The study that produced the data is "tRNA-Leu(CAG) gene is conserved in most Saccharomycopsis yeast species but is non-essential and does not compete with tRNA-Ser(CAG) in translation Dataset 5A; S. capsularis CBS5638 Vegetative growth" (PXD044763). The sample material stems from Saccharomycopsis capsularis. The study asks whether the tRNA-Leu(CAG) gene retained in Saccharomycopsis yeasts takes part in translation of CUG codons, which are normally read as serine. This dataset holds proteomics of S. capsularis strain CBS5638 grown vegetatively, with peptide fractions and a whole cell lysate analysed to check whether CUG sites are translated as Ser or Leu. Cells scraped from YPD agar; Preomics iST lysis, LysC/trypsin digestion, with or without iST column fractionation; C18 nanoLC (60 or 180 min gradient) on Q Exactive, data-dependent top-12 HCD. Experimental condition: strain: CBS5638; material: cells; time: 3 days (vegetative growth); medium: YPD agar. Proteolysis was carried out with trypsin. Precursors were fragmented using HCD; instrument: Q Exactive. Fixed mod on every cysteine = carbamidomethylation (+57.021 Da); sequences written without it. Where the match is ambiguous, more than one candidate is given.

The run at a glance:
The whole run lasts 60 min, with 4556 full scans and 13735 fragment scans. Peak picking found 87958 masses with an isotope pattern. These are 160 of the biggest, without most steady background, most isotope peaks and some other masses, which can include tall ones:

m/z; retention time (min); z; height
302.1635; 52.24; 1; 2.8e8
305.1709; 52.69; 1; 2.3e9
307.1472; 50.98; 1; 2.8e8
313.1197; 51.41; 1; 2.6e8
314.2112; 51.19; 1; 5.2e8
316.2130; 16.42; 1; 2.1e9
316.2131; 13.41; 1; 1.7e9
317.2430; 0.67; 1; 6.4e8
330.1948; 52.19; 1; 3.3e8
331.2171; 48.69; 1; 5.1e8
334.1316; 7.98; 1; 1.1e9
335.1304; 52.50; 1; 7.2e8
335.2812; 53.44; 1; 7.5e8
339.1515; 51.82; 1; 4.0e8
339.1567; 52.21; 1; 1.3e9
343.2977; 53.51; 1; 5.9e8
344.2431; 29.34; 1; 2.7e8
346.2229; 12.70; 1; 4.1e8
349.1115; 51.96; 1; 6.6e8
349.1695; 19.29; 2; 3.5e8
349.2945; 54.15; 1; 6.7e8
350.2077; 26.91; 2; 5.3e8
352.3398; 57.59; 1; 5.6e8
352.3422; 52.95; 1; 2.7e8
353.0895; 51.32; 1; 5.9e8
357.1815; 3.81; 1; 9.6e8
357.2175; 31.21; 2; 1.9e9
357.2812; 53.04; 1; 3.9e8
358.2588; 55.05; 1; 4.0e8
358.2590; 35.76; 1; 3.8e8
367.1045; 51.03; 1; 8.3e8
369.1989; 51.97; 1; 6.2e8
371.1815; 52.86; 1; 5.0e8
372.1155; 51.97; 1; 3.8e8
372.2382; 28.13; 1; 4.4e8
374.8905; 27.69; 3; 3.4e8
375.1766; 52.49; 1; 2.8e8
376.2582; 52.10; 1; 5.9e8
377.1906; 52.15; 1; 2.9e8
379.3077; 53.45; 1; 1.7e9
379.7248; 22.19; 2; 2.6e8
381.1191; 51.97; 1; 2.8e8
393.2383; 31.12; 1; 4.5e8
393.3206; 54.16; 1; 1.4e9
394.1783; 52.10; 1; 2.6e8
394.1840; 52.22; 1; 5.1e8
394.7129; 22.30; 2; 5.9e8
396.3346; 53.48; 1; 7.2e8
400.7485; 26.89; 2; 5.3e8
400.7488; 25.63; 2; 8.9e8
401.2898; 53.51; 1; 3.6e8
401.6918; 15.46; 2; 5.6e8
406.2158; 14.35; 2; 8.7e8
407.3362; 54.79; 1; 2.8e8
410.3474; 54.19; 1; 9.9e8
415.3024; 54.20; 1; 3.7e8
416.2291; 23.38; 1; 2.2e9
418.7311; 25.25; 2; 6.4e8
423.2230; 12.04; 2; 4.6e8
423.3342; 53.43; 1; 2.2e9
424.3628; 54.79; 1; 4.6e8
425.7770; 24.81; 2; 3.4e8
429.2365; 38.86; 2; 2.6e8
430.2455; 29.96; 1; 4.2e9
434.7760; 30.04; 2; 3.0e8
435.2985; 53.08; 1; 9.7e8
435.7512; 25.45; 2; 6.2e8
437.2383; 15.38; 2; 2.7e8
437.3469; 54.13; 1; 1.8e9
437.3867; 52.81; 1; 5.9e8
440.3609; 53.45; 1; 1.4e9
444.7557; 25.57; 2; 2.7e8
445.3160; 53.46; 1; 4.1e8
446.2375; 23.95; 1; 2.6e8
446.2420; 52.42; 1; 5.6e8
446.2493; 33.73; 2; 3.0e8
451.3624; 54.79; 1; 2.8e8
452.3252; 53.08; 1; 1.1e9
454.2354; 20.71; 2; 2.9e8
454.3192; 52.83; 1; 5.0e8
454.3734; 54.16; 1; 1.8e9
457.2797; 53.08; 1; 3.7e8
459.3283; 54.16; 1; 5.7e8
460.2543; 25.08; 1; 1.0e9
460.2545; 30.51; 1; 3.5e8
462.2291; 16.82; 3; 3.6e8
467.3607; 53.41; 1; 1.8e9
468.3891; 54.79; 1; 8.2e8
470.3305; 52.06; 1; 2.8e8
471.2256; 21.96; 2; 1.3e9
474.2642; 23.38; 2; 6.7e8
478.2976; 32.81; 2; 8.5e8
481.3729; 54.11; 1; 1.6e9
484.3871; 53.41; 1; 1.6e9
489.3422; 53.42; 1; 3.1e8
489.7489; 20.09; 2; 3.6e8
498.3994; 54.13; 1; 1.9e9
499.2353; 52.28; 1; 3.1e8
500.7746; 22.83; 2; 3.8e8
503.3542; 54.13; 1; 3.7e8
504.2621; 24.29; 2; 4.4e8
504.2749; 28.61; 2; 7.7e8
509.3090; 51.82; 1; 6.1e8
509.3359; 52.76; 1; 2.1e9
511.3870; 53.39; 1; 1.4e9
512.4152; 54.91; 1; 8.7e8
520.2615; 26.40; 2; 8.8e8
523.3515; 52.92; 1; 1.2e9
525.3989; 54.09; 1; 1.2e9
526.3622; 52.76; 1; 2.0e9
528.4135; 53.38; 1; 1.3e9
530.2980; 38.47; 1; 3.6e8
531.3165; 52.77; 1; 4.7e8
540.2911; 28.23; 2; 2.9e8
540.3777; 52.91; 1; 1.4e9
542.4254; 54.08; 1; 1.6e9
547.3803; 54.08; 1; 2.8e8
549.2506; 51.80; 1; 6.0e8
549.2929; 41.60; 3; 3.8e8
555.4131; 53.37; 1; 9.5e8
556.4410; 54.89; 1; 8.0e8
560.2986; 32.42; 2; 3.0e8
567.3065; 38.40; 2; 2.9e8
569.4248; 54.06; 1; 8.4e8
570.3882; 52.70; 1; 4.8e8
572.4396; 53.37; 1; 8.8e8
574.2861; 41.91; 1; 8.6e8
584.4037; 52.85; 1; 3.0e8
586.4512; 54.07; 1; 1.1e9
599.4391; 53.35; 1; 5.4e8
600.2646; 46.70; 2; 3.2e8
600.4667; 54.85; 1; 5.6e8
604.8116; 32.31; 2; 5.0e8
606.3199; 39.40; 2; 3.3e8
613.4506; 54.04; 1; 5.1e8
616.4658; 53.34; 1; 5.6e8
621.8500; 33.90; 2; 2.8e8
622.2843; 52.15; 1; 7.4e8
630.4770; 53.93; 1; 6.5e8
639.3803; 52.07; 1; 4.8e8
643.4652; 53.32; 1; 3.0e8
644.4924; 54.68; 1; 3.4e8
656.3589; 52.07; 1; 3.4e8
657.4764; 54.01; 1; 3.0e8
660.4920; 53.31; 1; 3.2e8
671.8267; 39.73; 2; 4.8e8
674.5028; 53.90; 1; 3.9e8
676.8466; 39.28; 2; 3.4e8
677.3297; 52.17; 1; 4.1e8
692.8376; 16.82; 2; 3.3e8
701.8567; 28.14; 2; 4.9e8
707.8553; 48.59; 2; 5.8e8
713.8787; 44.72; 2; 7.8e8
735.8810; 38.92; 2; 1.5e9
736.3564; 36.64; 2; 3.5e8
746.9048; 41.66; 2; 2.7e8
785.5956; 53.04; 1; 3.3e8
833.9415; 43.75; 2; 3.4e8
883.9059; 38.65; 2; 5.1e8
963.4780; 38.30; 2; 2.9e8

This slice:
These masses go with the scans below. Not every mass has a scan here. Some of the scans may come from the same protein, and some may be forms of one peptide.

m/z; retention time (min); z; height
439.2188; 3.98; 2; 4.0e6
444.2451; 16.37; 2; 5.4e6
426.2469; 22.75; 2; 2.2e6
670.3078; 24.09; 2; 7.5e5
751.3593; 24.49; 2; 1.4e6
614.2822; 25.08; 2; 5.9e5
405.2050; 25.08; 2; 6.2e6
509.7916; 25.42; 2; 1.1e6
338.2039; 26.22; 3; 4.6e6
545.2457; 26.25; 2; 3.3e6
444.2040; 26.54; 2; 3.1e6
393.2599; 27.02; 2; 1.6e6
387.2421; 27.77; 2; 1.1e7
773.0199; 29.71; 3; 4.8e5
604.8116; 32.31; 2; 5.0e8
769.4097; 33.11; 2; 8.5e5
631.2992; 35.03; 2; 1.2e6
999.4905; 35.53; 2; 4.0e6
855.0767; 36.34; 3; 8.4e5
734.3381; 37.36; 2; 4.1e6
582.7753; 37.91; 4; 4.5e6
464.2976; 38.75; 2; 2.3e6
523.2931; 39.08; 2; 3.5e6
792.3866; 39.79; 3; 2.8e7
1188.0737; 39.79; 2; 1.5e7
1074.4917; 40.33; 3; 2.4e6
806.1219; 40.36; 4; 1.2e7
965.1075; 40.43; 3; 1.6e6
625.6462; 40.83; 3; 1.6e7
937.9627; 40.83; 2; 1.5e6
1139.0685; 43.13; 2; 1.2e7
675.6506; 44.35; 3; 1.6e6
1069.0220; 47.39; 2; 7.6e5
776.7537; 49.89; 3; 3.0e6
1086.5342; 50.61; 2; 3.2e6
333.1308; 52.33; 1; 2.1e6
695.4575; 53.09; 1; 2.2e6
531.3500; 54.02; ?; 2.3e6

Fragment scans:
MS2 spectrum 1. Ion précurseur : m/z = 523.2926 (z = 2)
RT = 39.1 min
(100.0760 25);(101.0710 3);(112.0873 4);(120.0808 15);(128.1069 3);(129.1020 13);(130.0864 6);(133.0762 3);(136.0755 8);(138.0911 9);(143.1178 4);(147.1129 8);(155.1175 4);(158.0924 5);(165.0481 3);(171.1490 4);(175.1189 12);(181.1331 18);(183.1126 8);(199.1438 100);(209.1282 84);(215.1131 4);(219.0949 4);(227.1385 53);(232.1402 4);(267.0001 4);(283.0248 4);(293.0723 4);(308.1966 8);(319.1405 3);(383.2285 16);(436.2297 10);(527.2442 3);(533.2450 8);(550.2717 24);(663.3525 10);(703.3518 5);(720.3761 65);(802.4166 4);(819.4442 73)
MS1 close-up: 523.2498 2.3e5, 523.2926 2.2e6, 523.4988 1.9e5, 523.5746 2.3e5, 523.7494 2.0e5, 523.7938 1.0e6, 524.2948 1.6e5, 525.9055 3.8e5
Annotated peaks:
175.1189: y1
232.1402: y2
436.2297: y4
550.2717: y5
663.3525: y6
720.3761: y7
819.4442: y8
227.1385: b2
383.2285: b4
158.0924: y1-NH3
215.1131: y2-NH3
533.2450: y5-NH3
703.3518: y7-NH3
802.4166: y8-NH3
209.1282: b2-H2O
308.1966: b3-H2O
199.1438: a2
319.1405: int NGF
112.0873: imm. R-NH3
120.0808: imm. F
First choice: (+26)-VTVGINGFGR
Assignment confidence: 0.85
Runners-up: something else [0.15]
From: Glyceraldehyde-3-phosphate dehydrogenase (DASC09_001690, A0AAV5QDP2, Saccharomycopsis crataegensis)

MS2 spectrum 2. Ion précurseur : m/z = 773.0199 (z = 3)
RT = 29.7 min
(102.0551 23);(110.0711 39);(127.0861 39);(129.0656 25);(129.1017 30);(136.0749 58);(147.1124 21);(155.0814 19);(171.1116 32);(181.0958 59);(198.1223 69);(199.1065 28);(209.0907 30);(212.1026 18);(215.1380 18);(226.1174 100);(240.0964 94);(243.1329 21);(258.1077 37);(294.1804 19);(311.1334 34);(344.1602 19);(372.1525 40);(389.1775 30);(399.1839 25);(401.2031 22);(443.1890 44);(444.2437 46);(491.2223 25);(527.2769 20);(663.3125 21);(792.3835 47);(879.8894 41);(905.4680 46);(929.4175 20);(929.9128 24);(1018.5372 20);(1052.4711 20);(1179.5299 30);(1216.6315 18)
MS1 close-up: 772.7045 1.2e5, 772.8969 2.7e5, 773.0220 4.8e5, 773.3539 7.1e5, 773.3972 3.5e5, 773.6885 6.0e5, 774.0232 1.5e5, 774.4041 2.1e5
Annotated peaks:
663.3125: y6
1179.5299: y11
879.8894: y17++
929.4175: y18++
155.0814: b1
226.1174: b2
389.1775: b3
209.0907: b2-NH3
372.1525: b3-NH3
443.1890: b4-NH3
127.0861: a1
198.1223: a2
129.0656: int AG
171.1116: int AV
102.0551: imm. E
110.0711: imm. H
136.0749: imm. Y
929.9128: y18++ isotope
First choice: (+26)-QAYAVAENAGHQTSAESWGTGR
Assignment confidence: 0.35
Runners-up: something else [0.65]
From: L2 (DASC09_023710, A0AAV5QK44, Saccharomycopsis crataegensis), if the peptide is right

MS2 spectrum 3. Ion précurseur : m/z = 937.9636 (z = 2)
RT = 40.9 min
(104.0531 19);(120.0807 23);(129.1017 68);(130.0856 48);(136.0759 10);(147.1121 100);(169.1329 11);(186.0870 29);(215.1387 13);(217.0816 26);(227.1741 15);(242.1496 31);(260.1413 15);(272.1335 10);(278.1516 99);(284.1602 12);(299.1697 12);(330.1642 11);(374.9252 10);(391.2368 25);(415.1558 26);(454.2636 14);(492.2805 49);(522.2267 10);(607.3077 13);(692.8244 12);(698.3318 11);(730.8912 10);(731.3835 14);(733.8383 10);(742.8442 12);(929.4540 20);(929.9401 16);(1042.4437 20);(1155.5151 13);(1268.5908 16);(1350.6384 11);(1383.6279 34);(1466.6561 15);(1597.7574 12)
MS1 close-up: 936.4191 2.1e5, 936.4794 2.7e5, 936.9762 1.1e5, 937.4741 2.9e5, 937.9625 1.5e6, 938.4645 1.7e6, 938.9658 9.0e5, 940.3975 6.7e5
Annotated peaks:
147.1121: y1
278.1516: y2
391.2368: y3
492.2805: y4
607.3077: y5
730.8912: y12++
186.0870: b2
415.1558: b4
1042.4437: b9
1155.5151: b10
1268.5908: b11
1383.6279: b12
742.8442: b13++
1597.7574: b14
129.1017: y1-H2O
130.0856: y1-NH3
260.1413: y2-H2O
1466.6561: b13-H2O
733.8383: b13-H2O++
272.1335: a3
929.4540: prec-NH3++
215.1387: int TL
217.0816: int DT
227.1741: int LI
242.1496: int IQ
330.1642: int IDT
104.0531: imm. M
First choice: ANNDIQDRDLIDTLMK
Assignment confidence: 0.99
Runners-up: n/a
From: sterol 14alpha-demethylase (DASC09_039940, A0AAV5QPJ8, Saccharomycopsis crataegensis)

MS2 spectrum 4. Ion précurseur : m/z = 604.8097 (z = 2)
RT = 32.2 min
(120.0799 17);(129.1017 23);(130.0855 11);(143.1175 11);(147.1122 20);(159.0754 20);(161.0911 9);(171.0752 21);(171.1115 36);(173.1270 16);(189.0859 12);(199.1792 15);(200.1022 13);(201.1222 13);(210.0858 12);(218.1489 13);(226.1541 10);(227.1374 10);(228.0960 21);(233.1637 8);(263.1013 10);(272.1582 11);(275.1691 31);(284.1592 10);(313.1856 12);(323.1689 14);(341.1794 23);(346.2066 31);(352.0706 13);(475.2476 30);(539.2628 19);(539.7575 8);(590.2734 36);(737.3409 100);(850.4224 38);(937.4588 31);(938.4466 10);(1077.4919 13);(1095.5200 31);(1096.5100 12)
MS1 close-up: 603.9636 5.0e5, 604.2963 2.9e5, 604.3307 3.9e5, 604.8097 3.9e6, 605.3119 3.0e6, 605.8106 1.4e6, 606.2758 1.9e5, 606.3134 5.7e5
Annotated peaks:
147.1122: y1
218.1489: y2
275.1691: y3
346.2066: y4
475.2476: y5
590.2734: y6
737.3409: y7
850.4224: y8
937.4588: y9
1095.5200: y11
171.1115: b2
272.1582: b3
129.1017: y1-H2O
130.0855: y1-NH3
201.1222: y2-NH3
539.2628: y11-H2O++
539.7575: y11-NH3++
341.1794: b4-H2O
143.1175: a2
159.0754: int GT
161.0911: int TS-CO
171.0752: int TS-H2O
189.0859: int TS
200.1022: int AGA
263.1013: int FD
120.0799: imm. F
First choice: IGTSLFDEAGAK
Assignment confidence: 0.99
Runners-up: n/a
From: Phosphoglycerate kinase (DASC09_031200, A0AAV5QN90, Saccharomycopsis crataegensis)

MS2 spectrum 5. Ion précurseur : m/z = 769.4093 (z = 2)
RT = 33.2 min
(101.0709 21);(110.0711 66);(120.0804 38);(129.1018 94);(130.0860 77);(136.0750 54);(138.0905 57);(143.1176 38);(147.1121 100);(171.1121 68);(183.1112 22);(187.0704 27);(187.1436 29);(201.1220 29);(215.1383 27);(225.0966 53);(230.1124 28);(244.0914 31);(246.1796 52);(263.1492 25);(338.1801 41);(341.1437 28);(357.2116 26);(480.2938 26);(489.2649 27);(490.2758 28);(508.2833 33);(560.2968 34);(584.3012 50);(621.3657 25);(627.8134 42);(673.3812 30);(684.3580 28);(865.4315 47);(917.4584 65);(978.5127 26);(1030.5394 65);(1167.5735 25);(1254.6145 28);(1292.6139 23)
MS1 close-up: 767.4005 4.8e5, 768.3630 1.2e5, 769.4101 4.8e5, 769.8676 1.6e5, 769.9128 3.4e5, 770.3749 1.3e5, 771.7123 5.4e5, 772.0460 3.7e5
Annotated peaks: none made
First choice: none found

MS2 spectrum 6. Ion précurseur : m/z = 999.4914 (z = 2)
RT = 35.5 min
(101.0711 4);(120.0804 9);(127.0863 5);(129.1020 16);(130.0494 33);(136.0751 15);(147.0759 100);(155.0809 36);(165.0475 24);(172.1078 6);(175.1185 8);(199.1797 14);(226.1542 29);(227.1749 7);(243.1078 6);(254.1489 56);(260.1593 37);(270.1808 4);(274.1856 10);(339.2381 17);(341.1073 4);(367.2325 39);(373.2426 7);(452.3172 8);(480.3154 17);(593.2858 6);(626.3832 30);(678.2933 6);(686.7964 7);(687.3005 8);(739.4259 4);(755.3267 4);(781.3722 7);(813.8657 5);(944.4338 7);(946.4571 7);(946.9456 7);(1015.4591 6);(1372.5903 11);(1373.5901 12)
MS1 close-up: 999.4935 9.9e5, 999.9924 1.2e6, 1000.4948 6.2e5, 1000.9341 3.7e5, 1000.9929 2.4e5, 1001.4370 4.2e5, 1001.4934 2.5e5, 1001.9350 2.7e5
Annotated peaks:
147.0759: y1
260.1593: y2
373.2426: y3
626.3832: y6
593.2858: b5
781.3722: b7
944.4338: b8
1015.4591: b9
1372.5903: b12
686.7964: b12++
130.0494: y1-NH3
678.2933: b12-NH3++
755.3267: b14-NH3++
127.0863: int PG-CO
155.0809: int PG
199.1797: int LI-CO
227.1749: int LI
243.1078: int NQ
254.1489: int PGV
270.1808: int GVL
367.2325: int PGVL
480.3154: int PGVLI
101.0711: imm. Q
120.0804: imm. F
136.0751: imm. Y
687.3005: b12++ isotope
1373.5901: b12 isotope
First choice: KSETFSTYADNQPGVLIQ
Assignment confidence: 0.90
Runners-up: n/a
From: Hsp70 family chaperone (DASC09_012550, A0AAV5QHI8, Saccharomycopsis crataegensis)

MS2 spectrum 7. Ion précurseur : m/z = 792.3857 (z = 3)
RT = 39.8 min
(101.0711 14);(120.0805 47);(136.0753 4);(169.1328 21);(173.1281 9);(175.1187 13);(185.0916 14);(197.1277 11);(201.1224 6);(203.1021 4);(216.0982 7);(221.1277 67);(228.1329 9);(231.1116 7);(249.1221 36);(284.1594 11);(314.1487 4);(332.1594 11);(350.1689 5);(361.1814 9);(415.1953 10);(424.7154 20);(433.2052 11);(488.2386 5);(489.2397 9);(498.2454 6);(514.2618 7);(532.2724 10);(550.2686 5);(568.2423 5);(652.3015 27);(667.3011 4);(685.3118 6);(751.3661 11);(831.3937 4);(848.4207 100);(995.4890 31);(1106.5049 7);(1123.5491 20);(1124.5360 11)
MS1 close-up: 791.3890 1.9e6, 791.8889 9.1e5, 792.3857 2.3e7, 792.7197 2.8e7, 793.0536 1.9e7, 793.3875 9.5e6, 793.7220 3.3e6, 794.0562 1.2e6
Annotated peaks:
175.1187: y1
361.1814: y3
489.2397: y4
652.3015: y5
751.3661: y6
848.4207: y7
424.7154: y7++
995.4890: y8
498.2454: y8++
1123.5491: y9
249.1221: b2
350.1689: b3
831.3937: y7-NH3
231.1116: b2-H2O
332.1594: b3-H2O
433.2052: b4-H2O
532.2724: b5-H2O
221.1277: a2
169.1328: int PV-CO
173.1281: int TV-CO
185.0916: int TT-H2O
197.1277: int PV
201.1224: int TV
203.1021: int TT
216.0982: int SQ
228.1329: int VQ
101.0711: imm. Q
120.0805: imm. F
136.0753: imm. Y
First choice: TFTTVADSQTTVQFPVYQGER
Assignment confidence: 0.99
Runners-up: n/a
From: non-chaperonin molecular chaperone ATPase (DASC09_016830, A0AAV5QHV0, Saccharomycopsis crataegensis)

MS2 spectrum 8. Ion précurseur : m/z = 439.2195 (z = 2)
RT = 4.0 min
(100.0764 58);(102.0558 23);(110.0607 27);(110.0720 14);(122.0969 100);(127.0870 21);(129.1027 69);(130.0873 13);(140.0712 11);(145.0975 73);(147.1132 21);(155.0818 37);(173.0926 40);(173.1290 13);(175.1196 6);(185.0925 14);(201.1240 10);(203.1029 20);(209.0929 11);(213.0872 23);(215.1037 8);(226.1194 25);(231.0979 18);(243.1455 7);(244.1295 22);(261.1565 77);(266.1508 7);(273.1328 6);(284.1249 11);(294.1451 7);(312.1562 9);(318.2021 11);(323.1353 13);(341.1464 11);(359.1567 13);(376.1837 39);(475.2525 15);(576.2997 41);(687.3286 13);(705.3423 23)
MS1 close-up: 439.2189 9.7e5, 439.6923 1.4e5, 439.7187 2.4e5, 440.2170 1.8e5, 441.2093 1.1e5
Annotated peaks:
147.1132: y1
261.1565: y2
376.1837: y3
475.2525: y4
576.2997: y5
705.3423: y6
173.0926: b2
129.1027: y1-H2O
130.0873: y1-NH3
243.1455: y2-H2O
244.1295: y2-NH3
359.1567: y3-NH3
687.3286: y6-H2O
155.0818: b2-H2O
284.1249: b3-H2O
145.0975: a2
173.1290: int TV-CO
201.1240: int TV
203.1029: int TE-CO
213.0872: int TE-H2O
215.1037: int VD
231.0979: int TE
102.0558: imm. E
First choice: ATETVDNK
Assignment confidence: 0.98
Runners-up: n/a
From: Translation elongation factor EF-3 (DASC09_002270, A0AAV5QDZ7, Saccharomycopsis crataegensis)

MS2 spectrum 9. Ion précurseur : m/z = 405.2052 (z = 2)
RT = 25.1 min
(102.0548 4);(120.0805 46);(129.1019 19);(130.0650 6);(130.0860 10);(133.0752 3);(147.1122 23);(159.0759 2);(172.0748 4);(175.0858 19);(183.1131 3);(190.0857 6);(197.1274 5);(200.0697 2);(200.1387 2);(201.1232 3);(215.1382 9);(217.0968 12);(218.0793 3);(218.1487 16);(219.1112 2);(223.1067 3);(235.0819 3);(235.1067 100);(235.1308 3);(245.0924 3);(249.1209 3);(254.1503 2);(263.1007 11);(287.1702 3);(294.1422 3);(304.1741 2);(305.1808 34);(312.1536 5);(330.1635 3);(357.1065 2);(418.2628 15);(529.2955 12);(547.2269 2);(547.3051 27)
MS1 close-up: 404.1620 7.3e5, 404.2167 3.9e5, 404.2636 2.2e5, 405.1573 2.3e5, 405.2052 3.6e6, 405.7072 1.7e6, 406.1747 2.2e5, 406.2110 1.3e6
Annotated peaks:
147.1122: y1
218.1487: y2
305.1808: y3
418.2628: y4
547.3051: y5
263.1007: b2
129.1019: y1-H2O
130.0860: y1-NH3
200.1387: y2-H2O
201.1232: y2-NH3
287.1702: y3-H2O
529.2955: y5-H2O
245.0924: b2-H2O
235.1067: a2
159.0759: int SA
312.1536: int EIS-H2O
330.1635: int EIS
102.0548: imm. E
120.0805: imm. F
First choice: DFEISAK
Assignment confidence: 0.98
Runners-up: n/a
From: Adenyl-nucleotide exchange factor (DASC09_043090, A0AAV5QQF8, Saccharomycopsis crataegensis)

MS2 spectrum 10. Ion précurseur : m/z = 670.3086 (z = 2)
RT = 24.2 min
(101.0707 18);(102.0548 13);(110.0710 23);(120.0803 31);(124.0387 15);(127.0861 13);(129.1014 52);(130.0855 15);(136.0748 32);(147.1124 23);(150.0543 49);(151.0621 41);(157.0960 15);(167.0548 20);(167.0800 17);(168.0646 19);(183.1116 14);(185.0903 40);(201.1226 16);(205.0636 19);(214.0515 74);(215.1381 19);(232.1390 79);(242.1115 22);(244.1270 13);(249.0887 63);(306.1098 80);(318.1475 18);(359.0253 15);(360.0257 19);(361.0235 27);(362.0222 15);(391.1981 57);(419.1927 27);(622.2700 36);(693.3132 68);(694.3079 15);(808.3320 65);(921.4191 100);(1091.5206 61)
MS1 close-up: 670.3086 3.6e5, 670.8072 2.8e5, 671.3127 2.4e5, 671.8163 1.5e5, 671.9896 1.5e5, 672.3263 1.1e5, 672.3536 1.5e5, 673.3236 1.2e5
Annotated peaks:
232.1390: y2
622.2700: y6
693.3132: y7
808.3320: y8
921.4191: y9
1091.5206: y11
First choice: DMGLLDASTSDGR via the M+2 peak
Assignment confidence: 0.99
Runners-up: n/a
From: Glycerol-3-phosphate dehydrogenase (DASC09_049870, A0AAV5QS06, Saccharomycopsis crataegensis)

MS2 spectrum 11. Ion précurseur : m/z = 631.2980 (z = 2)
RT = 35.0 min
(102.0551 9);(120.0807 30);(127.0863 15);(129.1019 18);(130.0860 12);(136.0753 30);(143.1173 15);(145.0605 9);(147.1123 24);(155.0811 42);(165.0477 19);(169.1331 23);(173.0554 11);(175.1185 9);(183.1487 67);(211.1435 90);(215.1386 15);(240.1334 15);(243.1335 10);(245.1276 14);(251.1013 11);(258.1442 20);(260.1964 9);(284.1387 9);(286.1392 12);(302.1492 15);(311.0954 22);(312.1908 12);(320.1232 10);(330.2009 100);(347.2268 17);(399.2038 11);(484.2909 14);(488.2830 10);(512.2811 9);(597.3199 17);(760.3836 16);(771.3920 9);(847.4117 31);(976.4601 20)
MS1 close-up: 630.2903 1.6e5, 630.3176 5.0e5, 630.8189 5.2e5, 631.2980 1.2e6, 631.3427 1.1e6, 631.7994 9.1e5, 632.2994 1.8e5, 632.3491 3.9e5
Annotated peaks:
147.1123: y1
260.1964: y2
347.2268: y3
597.3199: y5
760.3836: y6
847.4117: y7
976.4601: y8
173.0554: b2
286.1392: b3
129.1019: y1-H2O
130.0860: y1-NH3
330.2009: y3-NH3
145.0605: a2
258.1442: a3
102.0551: imm. E
136.0753: imm. Y
First choice: N(deam)GLESYSYSLK
Assignment confidence: 0.98
Runners-up: n/a
From: Hsp70 family chaperone (DASC09_012550, A0AAV5QHI8, Saccharomycopsis crataegensis)

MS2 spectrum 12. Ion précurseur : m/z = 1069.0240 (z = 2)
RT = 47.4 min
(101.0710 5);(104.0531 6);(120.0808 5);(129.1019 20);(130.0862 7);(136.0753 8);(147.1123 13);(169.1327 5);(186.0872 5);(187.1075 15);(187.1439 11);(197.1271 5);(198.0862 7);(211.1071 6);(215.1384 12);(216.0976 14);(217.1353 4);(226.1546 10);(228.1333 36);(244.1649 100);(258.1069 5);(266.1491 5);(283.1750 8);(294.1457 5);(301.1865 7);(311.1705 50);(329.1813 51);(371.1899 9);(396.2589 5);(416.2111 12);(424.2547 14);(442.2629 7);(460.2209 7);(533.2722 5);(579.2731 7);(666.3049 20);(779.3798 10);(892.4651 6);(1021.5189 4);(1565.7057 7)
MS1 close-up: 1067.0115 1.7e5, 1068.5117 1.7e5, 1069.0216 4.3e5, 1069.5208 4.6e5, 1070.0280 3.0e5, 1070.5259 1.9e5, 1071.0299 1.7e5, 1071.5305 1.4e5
Annotated peaks:
147.1123: y1
244.1649: y2
416.2111: y4
579.2731: y5
666.3049: y6
779.3798: y7
892.4651: y8
1021.5189: y9
228.1333: b2
329.1813: b3
442.2629: b4
129.1019: y1-H2O
130.0862: y1-NH3
226.1546: y2-H2O
211.1071: b2-NH3
311.1705: b3-H2O
424.2547: b4-H2O
301.1865: a3
186.0872: int GQ
187.1439: int TL-CO
197.1271: int TL-H2O
198.0862: int NT-H2O
215.1384: int TL
216.0976: int NT
258.1069: int EQ
371.1899: int QEL
460.2209: int NTLM
101.0710: imm. Q
104.0531: imm. M
136.0753: imm. Y
First choice: LNTLMGQTEQELLSYGDPK
Assignment confidence: 0.99
Runners-up: n/a
From: Dynamin-related GTPase (DASC09_001610, A0AAV5QE43, Saccharomycopsis crataegensis)

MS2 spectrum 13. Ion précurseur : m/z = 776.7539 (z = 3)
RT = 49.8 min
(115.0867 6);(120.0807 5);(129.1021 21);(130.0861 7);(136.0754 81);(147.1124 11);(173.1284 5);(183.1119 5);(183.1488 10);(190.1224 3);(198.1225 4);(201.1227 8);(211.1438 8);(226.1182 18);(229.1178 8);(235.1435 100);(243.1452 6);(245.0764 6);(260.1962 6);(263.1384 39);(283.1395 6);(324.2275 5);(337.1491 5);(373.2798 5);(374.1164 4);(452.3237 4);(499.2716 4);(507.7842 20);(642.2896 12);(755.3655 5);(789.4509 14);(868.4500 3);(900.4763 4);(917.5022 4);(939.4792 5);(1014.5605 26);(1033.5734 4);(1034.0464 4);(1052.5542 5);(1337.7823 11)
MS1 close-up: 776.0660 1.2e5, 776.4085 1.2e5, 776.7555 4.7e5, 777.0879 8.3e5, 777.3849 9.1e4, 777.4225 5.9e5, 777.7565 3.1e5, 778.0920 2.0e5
Annotated peaks:
147.1124: y1
260.1962: y2
373.2798: y3
235.1435: b5++
129.1021: y1-H2O
130.0861: y1-NH3
120.0807: imm. F
First choice: GARLACRAVEFIEQHTDLLK via the M+1 peak
Assignment confidence: 0.60
Runners-up: something else [0.40]
From: ATP-dependent 6-phosphofructokinase (DASC09_037790, A0AAV5QP62, Saccharomycopsis crataegensis), if the peptide is right

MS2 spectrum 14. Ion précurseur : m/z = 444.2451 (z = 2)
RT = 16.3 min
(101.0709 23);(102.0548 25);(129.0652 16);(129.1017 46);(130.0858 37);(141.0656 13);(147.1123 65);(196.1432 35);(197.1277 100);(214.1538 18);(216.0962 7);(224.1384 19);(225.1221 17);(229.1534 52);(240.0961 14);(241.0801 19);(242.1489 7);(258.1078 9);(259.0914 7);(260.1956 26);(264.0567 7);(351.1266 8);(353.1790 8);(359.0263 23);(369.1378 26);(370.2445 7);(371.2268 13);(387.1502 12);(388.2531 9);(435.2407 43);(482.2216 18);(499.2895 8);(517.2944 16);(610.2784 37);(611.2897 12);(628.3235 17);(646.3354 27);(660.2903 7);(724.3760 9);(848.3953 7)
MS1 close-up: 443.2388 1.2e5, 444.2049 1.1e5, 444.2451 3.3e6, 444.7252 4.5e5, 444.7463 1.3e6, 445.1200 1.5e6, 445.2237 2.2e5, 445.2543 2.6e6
Annotated peaks:
147.1123: y1
260.1956: y2
388.2531: y3
517.2944: y4
646.3354: y5
242.1489: b2
129.1017: y1-H2O
130.0858: y1-NH3
370.2445: y3-H2O
371.2268: y3-NH3
499.2895: y4-H2O
628.3235: y5-H2O
224.1384: b2-H2O
225.1221: b2-NH3
353.1790: b3-H2O
482.2216: b4-H2O
610.2784: b5-H2O
101.0709: a1
214.1538: a2
435.2407: prec-H2O++
240.0961: int EQ-H2O
241.0801: int EE-H2O
258.1078: int EQ
259.0914: int EE
369.1378: int EEQ-H2O
387.1502: int EEQ
102.0548: imm. E
First choice: QLEEQIK
Assignment confidence: 0.99
Runners-up: n/a
From: Septin (DASC09_031480, A0AAV5QLT7, Saccharomycopsis crataegensis)

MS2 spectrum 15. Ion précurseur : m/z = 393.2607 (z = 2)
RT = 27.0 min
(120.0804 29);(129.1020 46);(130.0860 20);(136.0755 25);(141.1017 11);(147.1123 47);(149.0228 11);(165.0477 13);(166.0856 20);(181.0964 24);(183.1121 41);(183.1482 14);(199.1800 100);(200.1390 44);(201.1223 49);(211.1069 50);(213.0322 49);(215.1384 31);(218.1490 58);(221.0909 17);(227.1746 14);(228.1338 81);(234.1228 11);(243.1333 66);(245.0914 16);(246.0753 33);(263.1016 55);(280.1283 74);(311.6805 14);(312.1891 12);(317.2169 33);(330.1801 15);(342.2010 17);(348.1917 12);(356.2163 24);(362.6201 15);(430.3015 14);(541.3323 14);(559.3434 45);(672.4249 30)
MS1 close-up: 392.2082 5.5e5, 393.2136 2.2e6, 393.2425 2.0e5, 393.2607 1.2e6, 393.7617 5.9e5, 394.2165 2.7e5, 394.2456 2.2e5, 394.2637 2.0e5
Annotated peaks:
147.1123: y1
218.1490: y2
317.2169: y3
430.3015: y4
559.3434: y5
672.4249: y6
227.1746: b2
356.2163: b3
129.1020: y1-H2O
130.0860: y1-NH3
200.1390: y2-H2O
201.1223: y2-NH3
541.3323: y5-H2O
199.1800: a2
342.2010: int ELV
First choice: IIELVAK
Assignment confidence: 0.99
Runners-up: n/a
From: Myosin 2 (DASC09_027530, A0AAV5QMN5, Saccharomycopsis crataegensis)

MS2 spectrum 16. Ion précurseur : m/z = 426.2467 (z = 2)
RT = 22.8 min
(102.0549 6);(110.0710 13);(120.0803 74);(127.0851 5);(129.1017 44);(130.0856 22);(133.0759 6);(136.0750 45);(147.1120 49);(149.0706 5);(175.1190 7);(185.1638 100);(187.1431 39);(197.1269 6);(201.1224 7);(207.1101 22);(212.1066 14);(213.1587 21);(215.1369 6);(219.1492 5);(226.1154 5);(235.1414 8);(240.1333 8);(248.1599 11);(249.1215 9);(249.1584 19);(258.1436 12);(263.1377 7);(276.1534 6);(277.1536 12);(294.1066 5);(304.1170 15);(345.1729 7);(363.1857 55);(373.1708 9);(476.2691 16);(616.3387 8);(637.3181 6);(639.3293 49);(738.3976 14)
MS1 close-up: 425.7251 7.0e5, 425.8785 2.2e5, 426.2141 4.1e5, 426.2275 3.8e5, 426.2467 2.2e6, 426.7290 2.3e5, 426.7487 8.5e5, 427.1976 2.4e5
Annotated peaks:
147.1120: y1
276.1534: y2
363.1857: y3
476.2691: y4
639.3293: y5
738.3976: y6
213.1587: b2
129.1017: y1-H2O
130.0856: y1-NH3
258.1436: y2-H2O
345.1729: y3-H2O
185.1638: a2
201.1224: int LS
235.1414: int VY-CO
249.1584: int YL-CO
263.1377: int VY
277.1536: int YL
102.0549: imm. E
136.0750: imm. Y
First choice: IVYLSEK
Assignment confidence: 0.99
Runners-up: n/a
From: Protein ARG5,6, mitochondrial (DASC09_046410, A0AAV5QRF4, Saccharomycopsis crataegensis)

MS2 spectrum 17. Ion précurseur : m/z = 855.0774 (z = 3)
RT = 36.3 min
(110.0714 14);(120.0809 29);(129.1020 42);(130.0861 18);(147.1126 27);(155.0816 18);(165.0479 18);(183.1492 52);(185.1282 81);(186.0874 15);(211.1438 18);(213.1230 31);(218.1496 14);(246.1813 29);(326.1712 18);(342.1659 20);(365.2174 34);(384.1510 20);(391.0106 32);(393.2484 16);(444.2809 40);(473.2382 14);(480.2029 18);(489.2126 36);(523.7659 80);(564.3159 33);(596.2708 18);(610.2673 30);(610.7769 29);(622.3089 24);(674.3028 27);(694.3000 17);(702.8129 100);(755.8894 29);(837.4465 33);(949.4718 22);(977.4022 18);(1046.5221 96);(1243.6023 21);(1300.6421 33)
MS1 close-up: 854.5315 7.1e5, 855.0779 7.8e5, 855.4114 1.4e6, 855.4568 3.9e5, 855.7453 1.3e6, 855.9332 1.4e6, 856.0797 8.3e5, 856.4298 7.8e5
Annotated peaks:
147.1126: y1
246.1813: y2
564.3159: y5
949.4718: y9
1046.5221: y10
523.7659: y10++
213.1230: b2
342.1659: b3
610.2673: b5
489.2126: b8++
674.3028: b11++
702.8129: b12++
129.1020: y1-H2O
130.0861: y1-NH3
480.2029: b8-H2O++
694.3000: b12-NH3++
185.1282: a2
155.0816: int PG
183.1492: int LP-CO
186.0874: int QG
211.1438: int LP
384.1510: int PGDN
110.0714: imm. H
120.0809: imm. F
First choice: (+26)-SVEMHHETLEQGLPGDNVGFNVK
Assignment confidence: 0.80
Runners-up: something else [0.20]
From: Translation elongation factor 1-alpha (A9QGY8, Saccharomycopsis capsularis), if the peptide is right

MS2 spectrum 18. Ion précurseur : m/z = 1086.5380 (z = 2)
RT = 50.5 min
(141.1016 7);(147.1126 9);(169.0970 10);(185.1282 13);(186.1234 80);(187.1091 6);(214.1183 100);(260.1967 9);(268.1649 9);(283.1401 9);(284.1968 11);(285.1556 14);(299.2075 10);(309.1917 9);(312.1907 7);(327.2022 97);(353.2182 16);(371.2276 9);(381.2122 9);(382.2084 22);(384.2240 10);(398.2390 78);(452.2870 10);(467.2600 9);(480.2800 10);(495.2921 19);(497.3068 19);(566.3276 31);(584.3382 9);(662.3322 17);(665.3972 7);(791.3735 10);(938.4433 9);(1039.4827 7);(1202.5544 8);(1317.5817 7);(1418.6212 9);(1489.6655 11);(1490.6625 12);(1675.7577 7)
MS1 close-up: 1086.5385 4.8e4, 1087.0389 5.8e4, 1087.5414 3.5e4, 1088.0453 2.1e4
Annotated peaks:
147.1126: y1
260.1967: y2
662.3322: y6
791.3735: y7
938.4433: y8
1039.4827: y9
1202.5544: y10
1317.5817: y11
1418.6212: y12
1489.6655: y13
1675.7577: y15
214.1183: b2
327.2022: b3
398.2390: b4
497.3068: b5
584.3382: b6
371.2276: y3-H2O
309.1917: b3-H2O
381.2122: b4-NH3
480.2800: b5-NH3
566.3276: b6-H2O
665.3972: b7-H2O
186.1234: a2
299.2075: a3
169.0970: int VS-H2O
185.1282: int LA
187.1091: int VS
284.1968: int VLA
1490.6625: y13 isotope
First choice: NVLAVSVATDYTFEGSEEIK
Assignment confidence: 0.99
Runners-up: n/a
From: 60S acidic ribosomal protein P0 (DASC09_061210, A0AAV5QWH3, Saccharomycopsis crataegensis)

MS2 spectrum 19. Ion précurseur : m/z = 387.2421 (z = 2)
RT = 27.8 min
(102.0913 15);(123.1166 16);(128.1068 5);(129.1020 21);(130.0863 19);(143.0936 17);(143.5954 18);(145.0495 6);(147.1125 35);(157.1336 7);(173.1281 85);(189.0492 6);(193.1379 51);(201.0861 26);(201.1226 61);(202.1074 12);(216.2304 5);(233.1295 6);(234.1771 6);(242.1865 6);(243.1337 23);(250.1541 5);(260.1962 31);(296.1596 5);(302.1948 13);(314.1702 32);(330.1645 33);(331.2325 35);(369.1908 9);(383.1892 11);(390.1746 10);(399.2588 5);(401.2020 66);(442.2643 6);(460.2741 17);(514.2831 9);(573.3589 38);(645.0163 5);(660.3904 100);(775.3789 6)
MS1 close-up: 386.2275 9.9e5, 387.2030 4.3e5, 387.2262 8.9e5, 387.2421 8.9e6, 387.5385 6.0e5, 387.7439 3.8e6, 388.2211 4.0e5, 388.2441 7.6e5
Annotated peaks:
147.1125: y1
260.1962: y2
331.2325: y3
460.2741: y4
573.3589: y5
660.3904: y6
201.1226: b2
514.2831: b5
129.1020: y1-H2O
130.0863: y1-NH3
242.1865: y2-H2O
442.2643: y4-H2O
173.1281: a2
201.0861: int EA
243.1337: int LE
296.1596: int LEA-H2O
314.1702: int LEA
330.1645: int SLE
401.2020: int SLEA
First choice: ISLEAIK
Assignment confidence: 0.99
Runners-up: n/a
From: RNA helicase (DASC09_000610, A0AAV5QD93, Saccharomycopsis crataegensis)

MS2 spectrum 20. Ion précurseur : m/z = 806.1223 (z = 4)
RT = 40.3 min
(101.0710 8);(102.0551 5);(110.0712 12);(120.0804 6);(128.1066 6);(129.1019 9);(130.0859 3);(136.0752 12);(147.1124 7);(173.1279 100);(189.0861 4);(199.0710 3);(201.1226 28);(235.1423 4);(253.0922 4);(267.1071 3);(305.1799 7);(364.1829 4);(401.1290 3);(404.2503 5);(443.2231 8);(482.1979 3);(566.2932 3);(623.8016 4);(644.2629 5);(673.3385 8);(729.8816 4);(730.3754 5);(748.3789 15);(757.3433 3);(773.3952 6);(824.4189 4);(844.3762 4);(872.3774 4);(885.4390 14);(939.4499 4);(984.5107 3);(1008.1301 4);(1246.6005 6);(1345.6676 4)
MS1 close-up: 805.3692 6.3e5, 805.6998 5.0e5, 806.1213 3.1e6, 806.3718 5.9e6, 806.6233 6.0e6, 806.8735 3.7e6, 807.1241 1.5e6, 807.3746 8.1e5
Annotated peaks:
147.1124: y1
305.1799: y3
404.2503: y4
748.3789: y8
885.4390: y9
443.2231: y9++
984.5107: y10
566.2932: y11++
1246.6005: y12
623.8016: y12++
1345.6676: y13
673.3385: y13++
729.8816: y14++
773.3952: y15++
201.1226: b2
364.1829: b3
844.3762: b7
129.1019: y1-H2O
130.0859: y1-NH3
730.3754: y8-H2O
939.4499: b8-H2O
173.1279: a2
189.0861: int TS
253.0922: int HD
267.1071: int EH
102.0551: imm. E
110.0712: imm. H
120.0804: imm. F
136.0752: imm. Y
First choice: TVYVEHDIDGSEDDTSIVDFVHGTGEVGTK
Assignment confidence: 0.90
Runners-up: n/a
From: Translation elongation factor EF-3 (DASC09_002270, A0AAV5QDZ7, Saccharomycopsis crataegensis)

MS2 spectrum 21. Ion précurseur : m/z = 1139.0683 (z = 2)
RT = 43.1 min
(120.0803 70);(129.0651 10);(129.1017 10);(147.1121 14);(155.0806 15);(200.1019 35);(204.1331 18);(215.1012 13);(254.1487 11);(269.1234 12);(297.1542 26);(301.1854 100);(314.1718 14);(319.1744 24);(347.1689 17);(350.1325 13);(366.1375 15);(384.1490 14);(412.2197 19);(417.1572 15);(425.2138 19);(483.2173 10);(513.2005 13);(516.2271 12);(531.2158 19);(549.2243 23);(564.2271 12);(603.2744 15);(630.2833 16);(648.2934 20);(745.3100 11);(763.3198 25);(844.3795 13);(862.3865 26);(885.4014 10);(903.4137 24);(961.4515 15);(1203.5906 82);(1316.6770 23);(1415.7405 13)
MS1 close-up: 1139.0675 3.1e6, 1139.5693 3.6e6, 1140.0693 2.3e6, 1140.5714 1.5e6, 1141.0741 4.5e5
Annotated peaks: none made
First choice: none found

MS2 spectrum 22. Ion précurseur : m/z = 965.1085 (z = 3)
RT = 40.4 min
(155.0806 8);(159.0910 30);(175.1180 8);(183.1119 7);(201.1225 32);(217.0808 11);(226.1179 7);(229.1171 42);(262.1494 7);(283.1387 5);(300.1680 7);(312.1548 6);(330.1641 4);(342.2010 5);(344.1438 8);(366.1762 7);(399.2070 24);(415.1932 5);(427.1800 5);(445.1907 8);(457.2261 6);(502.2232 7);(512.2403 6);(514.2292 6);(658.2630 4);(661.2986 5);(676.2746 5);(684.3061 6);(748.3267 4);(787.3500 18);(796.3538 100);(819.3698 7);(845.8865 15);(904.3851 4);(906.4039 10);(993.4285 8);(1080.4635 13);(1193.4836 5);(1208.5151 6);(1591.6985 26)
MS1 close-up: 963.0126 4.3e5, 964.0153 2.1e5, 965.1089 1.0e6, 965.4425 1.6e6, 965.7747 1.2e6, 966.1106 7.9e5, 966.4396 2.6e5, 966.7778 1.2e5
Annotated peaks: none made
First choice: none found

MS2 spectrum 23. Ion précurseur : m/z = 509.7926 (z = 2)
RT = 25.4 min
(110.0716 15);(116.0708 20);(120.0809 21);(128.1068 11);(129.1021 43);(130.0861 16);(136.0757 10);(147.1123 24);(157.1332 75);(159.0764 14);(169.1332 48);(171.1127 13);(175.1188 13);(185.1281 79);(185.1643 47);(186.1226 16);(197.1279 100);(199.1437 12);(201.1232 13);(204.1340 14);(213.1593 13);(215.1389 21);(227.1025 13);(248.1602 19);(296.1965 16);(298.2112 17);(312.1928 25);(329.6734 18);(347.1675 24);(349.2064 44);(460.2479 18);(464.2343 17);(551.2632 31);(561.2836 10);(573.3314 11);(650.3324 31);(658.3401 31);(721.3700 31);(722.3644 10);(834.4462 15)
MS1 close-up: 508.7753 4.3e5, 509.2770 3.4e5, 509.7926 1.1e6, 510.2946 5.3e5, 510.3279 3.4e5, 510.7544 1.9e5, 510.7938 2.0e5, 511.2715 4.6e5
Annotated peaks:
147.1123: y1
248.1602: y2
349.2064: y3
464.2343: y4
551.2632: y5
650.3324: y6
721.3700: y7
834.4462: y8
185.1281: b2
298.2112: b3
129.1021: y1-H2O
130.0861: y1-NH3
157.1332: a2
First choice: LALAVSN(deam)TTK
Assignment confidence: 0.99
Runners-up: n/a
From: Ribosomal eL28/Mak16 domain-containing protein (DASC09_021570, A0AAV5QJP6, Saccharomycopsis crataegensis)

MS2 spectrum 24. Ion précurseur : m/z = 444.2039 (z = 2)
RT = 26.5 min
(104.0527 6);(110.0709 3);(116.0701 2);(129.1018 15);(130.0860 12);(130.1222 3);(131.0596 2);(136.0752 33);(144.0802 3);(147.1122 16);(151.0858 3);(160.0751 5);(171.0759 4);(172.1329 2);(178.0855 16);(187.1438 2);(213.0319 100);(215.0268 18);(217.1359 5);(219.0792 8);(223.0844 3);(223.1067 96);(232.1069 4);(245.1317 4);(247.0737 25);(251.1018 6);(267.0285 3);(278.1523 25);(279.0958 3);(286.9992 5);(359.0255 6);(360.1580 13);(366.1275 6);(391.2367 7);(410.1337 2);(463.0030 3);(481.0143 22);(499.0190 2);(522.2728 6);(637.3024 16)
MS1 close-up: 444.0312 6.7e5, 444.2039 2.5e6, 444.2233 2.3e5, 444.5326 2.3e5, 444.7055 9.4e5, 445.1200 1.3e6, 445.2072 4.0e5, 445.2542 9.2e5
Annotated peaks:
147.1122: y1
278.1523: y2
391.2367: y3
522.2728: y4
637.3024: y5
251.1018: b2
366.1275: b3
129.1018: y1-H2O
130.0860: y1-NH3
223.1067: a2
217.1359: int MI-CO
219.0792: int DM-CO
245.1317: int MI
247.0737: int DM
279.0958: int YD
360.1580: int DMI
410.1337: int YDM
104.0527: imm. M
136.0752: imm. Y
First choice: SYDMIMK
Assignment confidence: 0.99
Runners-up: n/a
From: Ras-related protein SEC4 (DASC09_018550, A0AAV5QJ68, Saccharomycopsis crataegensis)

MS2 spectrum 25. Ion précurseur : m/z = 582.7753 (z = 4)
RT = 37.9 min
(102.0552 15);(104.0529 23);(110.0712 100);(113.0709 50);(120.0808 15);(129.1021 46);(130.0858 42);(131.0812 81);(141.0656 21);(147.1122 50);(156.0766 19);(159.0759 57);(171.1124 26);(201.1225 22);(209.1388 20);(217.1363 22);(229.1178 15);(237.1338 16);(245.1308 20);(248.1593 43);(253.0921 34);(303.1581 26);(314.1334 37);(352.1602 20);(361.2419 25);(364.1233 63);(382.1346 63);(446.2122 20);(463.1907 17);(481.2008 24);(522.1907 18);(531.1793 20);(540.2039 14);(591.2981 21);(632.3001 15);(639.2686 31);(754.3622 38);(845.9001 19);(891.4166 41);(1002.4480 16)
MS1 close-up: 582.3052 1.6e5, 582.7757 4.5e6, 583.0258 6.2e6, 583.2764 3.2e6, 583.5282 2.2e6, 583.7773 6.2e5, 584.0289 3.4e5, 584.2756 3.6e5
Annotated peaks:
147.1122: y1
248.1593: y2
361.2419: y3
591.2981: y5
754.3622: y6
891.4166: y7
446.2122: y7++
129.1021: y1-H2O
130.0858: y1-NH3
1002.4480: y8-NH3
314.1334: int TPD
352.1602: int DHV
531.1793: int HYDD
104.0529: imm. M
110.0712: imm. H
First choice: ATPDHVPTDLM(ox)LQHYDDLTK via the M+2 peak
Assignment confidence: 0.45
Runners-up: ATPDHVPTDLM(ox)LQ(deam)HYDDLTK via the M+1 peak [0.35]; something else [0.20]
From: NADPH dehydrogenase (DASC09_011110, A0AAV5QGE1, Saccharomycopsis crataegensis), if the peptide is right

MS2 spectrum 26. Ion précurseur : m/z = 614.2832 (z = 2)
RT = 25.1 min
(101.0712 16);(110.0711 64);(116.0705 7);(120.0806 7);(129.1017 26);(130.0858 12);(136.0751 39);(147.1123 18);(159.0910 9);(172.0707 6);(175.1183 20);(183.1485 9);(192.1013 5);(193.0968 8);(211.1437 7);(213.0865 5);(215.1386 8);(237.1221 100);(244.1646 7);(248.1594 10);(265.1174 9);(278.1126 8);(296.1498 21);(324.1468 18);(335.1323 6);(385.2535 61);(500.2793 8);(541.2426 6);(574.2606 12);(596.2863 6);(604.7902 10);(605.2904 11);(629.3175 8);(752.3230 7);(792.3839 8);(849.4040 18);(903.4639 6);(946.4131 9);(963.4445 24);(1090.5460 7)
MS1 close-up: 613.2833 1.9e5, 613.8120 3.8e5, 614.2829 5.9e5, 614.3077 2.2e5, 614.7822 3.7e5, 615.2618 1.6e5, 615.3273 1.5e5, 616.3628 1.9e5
Annotated peaks:
175.1183: y1
385.2535: y3
500.2793: y4
629.3175: y5
792.3839: y6
849.4040: y7
963.4445: y8
265.1174: b2
946.4131: y8-NH3
237.1221: a2
172.0707: int NG
183.1485: int PI-CO
211.1437: int PI
213.0865: int DP
278.1126: int YN
335.1323: int YNG
136.0751: imm. Y
First choice: TYNGYEDPIR
Assignment confidence: 0.99
Runners-up: n/a
From: Oxysterol-binding protein related protein (DASC09_052910, A0AAV5QTU9, Saccharomycopsis crataegensis)

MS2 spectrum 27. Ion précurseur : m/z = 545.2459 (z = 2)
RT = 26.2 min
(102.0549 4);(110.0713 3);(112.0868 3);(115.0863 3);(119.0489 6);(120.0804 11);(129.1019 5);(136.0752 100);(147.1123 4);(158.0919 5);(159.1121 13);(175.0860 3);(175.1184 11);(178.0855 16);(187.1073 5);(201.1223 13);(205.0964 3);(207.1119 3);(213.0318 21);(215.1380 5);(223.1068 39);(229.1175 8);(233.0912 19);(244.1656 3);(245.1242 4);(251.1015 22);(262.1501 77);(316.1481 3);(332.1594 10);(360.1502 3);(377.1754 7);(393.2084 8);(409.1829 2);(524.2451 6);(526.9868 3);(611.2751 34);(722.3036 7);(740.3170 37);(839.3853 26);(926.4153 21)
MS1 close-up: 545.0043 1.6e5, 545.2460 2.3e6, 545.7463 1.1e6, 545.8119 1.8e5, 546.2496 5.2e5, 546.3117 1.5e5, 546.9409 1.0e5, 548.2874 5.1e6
Annotated peaks: none made
First choice: unknown

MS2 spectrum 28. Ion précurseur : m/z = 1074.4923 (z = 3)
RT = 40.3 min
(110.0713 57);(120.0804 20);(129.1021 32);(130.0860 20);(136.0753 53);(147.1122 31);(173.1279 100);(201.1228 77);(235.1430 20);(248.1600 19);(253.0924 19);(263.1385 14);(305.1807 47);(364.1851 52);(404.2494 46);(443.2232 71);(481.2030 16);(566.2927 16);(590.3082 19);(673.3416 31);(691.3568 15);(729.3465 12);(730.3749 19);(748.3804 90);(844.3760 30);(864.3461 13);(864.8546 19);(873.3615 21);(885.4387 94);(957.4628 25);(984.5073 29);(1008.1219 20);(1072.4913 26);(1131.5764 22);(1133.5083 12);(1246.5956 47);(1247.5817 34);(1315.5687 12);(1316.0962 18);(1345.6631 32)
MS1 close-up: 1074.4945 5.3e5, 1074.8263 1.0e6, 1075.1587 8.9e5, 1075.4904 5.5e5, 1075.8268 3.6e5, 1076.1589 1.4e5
Same neutral mass as scan 20, in a different charge state and at about the same time. Recurring here: scan 20's y8, y9, y9++, y10, y11++, y12, y13 and y13++.
Annotated peaks:
147.1122: y1
248.1600: y2
305.1807: y3
404.2494: y4
590.3082: y6
691.3568: y7
748.3804: y8
885.4387: y9
443.2232: y9++
984.5073: y10
1131.5764: y11
566.2927: y11++
1246.5956: y12
1345.6631: y13
673.3416: y13++
201.1228: b2
364.1851: b3
729.3465: b6
844.3760: b7
957.4628: b8
1072.4913: b9
129.1021: y1-H2O
130.0860: y1-NH3
730.3749: y8-H2O
873.3615: b16-H2O++
173.1279: a2
235.1430: int VY-CO
253.0924: int HD
263.1385: int VY
481.2030: int VEHD
110.0713: imm. H
120.0804: imm. F
136.0753: imm. Y
First choice: TVYVEHDIDGSEDDTSIVDFVHGTGEVGTK
Assignment confidence: 0.99
Runners-up: n/a
From: Translation elongation factor EF-3 (DASC09_002270, A0AAV5QDZ7, Saccharomycopsis crataegensis)

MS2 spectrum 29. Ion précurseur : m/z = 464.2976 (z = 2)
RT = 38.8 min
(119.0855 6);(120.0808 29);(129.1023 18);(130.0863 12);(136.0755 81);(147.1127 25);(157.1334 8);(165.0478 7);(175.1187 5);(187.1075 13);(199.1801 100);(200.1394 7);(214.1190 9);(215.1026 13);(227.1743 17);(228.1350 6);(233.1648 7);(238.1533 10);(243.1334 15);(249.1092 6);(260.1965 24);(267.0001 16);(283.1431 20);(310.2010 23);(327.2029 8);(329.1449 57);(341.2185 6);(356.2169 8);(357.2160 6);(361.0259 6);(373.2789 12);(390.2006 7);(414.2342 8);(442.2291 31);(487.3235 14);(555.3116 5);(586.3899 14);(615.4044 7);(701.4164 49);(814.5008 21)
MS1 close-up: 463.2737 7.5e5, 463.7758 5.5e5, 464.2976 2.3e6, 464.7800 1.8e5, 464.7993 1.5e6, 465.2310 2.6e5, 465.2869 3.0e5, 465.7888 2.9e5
Annotated peaks:
147.1127: y1
260.1965: y2
373.2789: y3
487.3235: y4
586.3899: y5
701.4164: y6
814.5008: y7
227.1743: b2
555.3116: b5
129.1023: y1-H2O
130.0863: y1-NH3
199.1801: a2
327.2029: int VNL
329.1449: int DVN
341.2185: int NLL
442.2291: int LDVN
First choice: LLDVNLLK
Assignment confidence: 0.99
Runners-up: n/a
From: AAA family ATPase (DASC09_004060, A0AAV5QEA3, Saccharomycopsis crataegensis)

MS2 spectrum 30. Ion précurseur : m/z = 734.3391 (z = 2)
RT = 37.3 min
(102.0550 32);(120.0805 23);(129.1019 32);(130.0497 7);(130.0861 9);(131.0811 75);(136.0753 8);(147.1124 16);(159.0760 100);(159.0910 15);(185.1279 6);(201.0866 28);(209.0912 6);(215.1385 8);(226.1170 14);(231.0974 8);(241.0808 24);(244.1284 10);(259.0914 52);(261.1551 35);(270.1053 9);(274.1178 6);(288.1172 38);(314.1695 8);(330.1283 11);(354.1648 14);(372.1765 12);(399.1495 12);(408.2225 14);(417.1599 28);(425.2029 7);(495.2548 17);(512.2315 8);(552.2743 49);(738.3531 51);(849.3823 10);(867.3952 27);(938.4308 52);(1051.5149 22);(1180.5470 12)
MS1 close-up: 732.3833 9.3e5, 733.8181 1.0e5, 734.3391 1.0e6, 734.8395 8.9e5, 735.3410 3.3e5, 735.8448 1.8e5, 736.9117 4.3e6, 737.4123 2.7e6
Annotated peaks:
147.1124: y1
261.1551: y2
408.2225: y3
495.2548: y4
552.2743: y5
738.3531: y6
867.3952: y7
938.4308: y8
1051.5149: y9
1180.5470: y10
159.0760: b2
288.1172: b3
417.1599: b4
129.1019: y1-H2O
130.0861: y1-NH3
244.1284: y2-NH3
849.3823: y7-H2O
270.1053: b3-H2O
399.1495: b4-H2O
512.2315: b5-H2O
131.0811: a2
185.1279: int LA
201.0866: int AE
231.0974: int EE-CO
241.0808: int EE-H2O
259.0914: int EE
314.1695: int ELA
330.1283: int AEE
354.1648: int EEL-H2O
372.1765: int EEL
102.0550: imm. E
120.0805: imm. F
159.0910: imm. W
First choice: SAEELAEWGSFNK
Assignment confidence: 0.99
Runners-up: n/a
From: D-arabinitol 2-dehydrogenase [ribulose-forming] (DASC09_033790, A0AAV5QMT1, Saccharomycopsis crataegensis)

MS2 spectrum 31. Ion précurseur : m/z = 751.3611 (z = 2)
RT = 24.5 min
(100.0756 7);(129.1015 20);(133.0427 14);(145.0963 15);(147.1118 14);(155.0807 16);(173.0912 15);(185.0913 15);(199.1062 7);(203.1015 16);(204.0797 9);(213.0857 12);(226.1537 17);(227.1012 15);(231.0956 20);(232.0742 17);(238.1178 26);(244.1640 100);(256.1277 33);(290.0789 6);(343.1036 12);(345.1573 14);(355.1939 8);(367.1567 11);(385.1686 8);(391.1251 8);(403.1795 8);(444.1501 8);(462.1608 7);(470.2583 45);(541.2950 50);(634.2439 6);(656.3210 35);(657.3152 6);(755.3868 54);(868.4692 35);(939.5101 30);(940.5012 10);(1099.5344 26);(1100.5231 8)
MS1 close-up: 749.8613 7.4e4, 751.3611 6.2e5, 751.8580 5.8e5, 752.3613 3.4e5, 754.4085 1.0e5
Annotated peaks:
147.1118: y1
244.1640: y2
470.2583: y4
541.2950: y5
656.3210: y6
755.3868: y7
868.4692: y8
939.5101: y9
1099.5344: y10
173.0912: b2
403.1795: b4
634.2439: b6
129.1015: y1-H2O
226.1537: y2-H2O
355.1939: y3-H2O
155.0807: b2-H2O
256.1277: b3-H2O
385.1686: b4-H2O
145.0963: a2
185.0913: int TT-H2O
199.1062: int PE-CO
203.1015: int TT
204.0797: int CA-CO
213.0857: int TE-H2O
227.1012: int PE
231.0956: int TE
232.0742: int CA
290.0789: int EC
345.1573: int CAI
391.1251: int TEC
462.1608: int TECA
133.0427: imm. C(cam)
First choice: ATTECAIVDAPEPK
Assignment confidence: 0.99
Runners-up: n/a
From: Chaperone ATPase (DASC09_038760, A0AAV5QPB2, Saccharomycopsis crataegensis)

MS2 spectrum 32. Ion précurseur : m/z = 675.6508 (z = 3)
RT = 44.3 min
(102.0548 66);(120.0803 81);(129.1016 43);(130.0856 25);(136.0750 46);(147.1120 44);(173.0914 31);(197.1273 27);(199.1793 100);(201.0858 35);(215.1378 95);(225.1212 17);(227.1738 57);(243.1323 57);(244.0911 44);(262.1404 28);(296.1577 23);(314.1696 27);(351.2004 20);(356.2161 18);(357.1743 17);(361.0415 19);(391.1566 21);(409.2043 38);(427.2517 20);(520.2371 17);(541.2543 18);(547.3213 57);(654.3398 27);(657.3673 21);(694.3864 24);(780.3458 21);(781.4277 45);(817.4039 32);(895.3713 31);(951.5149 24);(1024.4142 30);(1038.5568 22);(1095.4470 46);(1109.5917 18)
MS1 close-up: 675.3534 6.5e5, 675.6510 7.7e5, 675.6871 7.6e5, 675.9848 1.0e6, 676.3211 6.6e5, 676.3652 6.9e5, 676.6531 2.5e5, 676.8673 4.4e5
Annotated peaks: none made
First choice: not identified

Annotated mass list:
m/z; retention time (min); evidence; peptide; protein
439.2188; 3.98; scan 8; ATETVDNK; Translation elongation factor EF-3 (A0AAV5QDZ7)
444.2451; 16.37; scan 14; QLEEQIK; Septin (A0AAV5QLT7)
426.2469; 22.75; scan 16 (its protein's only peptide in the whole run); IVYLSEK; Protein ARG5,6, mitochondrial (A0AAV5QRF4) (rests on one peptide)
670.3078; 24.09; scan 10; DMGLLDASTSDGR via the M+2 peak; Glycerol-3-phosphate dehydrogenase (A0AAV5QS06)
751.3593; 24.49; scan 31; ATTECAIVDAPEPK; Chaperone ATPase (A0AAV5QPB2)
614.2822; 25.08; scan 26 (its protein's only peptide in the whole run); TYNGYEDPIR; Oxysterol-binding protein related protein (A0AAV5QTU9) (rests on one peptide)
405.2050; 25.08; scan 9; DFEISAK; Adenyl-nucleotide exchange factor (A0AAV5QQF8)
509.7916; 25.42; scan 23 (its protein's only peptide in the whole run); LALAVSN(deam)TTK; Ribosomal eL28/Mak16 domain-containing protein (A0AAV5QJP6) (rests on one peptide)
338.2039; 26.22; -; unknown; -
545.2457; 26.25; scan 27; unknown; -
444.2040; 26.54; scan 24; SYDMIMK; Ras-related protein SEC4 (A0AAV5QJ68)
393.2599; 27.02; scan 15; IIELVAK; Myosin 2 (A0AAV5QMN5)
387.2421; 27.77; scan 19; ISLEAIK; RNA helicase (A0AAV5QD93)
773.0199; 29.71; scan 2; (+26)-QAYAVAENAGHQTSAESWGTGR (only a guess); L2 (A0AAV5QK44), if the peptide is right
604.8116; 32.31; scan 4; IGTSLFDEAGAK; Phosphoglycerate kinase (A0AAV5QN90)
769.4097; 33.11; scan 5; unknown; -
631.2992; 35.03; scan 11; N(deam)GLESYSYSLK; Hsp70 family chaperone (A0AAV5QHI8)
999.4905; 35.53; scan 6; KSETFSTYADNQPGVLIQ; Hsp70 family chaperone (A0AAV5QHI8)
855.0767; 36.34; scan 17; (+26)-SVEMHHETLEQGLPGDNVGFNVK (uncertain); Translation elongation factor 1-alpha (A9QGY8), if the peptide is right
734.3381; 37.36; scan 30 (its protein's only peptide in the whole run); SAEELAEWGSFNK; D-arabinitol 2-dehydrogenase [ribulose-forming] (A0AAV5QMT1) (rests on one peptide)
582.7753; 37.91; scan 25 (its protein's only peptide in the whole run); ATPDHVPTDLM(ox)LQHYDDLTK via the M+2 peak (only a guess); NADPH dehydrogenase (A0AAV5QGE1), if the peptide is right (rests on one peptide)
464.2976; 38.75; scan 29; LLDVNLLK; AAA family ATPase (A0AAV5QEA3)
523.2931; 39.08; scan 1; (+26)-VTVGINGFGR; Glyceraldehyde-3-phosphate dehydrogenase (A0AAV5QDP2)
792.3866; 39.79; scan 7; TFTTVADSQTTVQFPVYQGER; non-chaperonin molecular chaperone ATPase (A0AAV5QHV0)
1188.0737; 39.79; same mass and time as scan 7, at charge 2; TFTTVADSQTTVQFPVYQGER; non-chaperonin molecular chaperone ATPase (A0AAV5QHV0)
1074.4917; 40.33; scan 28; TVYVEHDIDGSEDDTSIVDFVHGTGEVGTK; Translation elongation factor EF-3 (A0AAV5QDZ7)
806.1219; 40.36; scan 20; TVYVEHDIDGSEDDTSIVDFVHGTGEVGTK; Translation elongation factor EF-3 (A0AAV5QDZ7)
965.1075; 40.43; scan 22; unknown; -
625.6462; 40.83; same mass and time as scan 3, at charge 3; ANNDIQDRDLIDTLMK; sterol 14alpha-demethylase (A0AAV5QPJ8)
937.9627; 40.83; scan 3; ANNDIQDRDLIDTLMK; sterol 14alpha-demethylase (A0AAV5QPJ8)
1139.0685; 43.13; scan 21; unknown; -
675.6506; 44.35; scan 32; unknown; -
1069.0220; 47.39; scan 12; LNTLMGQTEQELLSYGDPK; Dynamin-related GTPase (A0AAV5QE43)
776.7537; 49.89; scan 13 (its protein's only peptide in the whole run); GARLACRAVEFIEQHTDLLK via the M+1 peak (uncertain); ATP-dependent 6-phosphofructokinase (A0AAV5QP62), if the peptide is right (rests on one peptide)
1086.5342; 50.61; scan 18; NVLAVSVATDYTFEGSEEIK; 60S acidic ribosomal protein P0 (A0AAV5QWH3)
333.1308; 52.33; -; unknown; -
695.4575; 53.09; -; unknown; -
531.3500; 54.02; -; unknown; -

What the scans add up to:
- Scans 6 and 11: 2 peptides of Hsp70 family chaperone (DASC09_012550, A0AAV5QHI8, Saccharomycopsis crataegensis). These scans cover residues 426-443 and 542-552 of its 648 residues.
- Scans 8, 20 and 28: 2 peptides of Translation elongation factor EF-3 (DASC09_002270, A0AAV5QDZ7, Saccharomycopsis crataegensis). These scans cover residues 198-205 and 493-522 of its 1046 residues.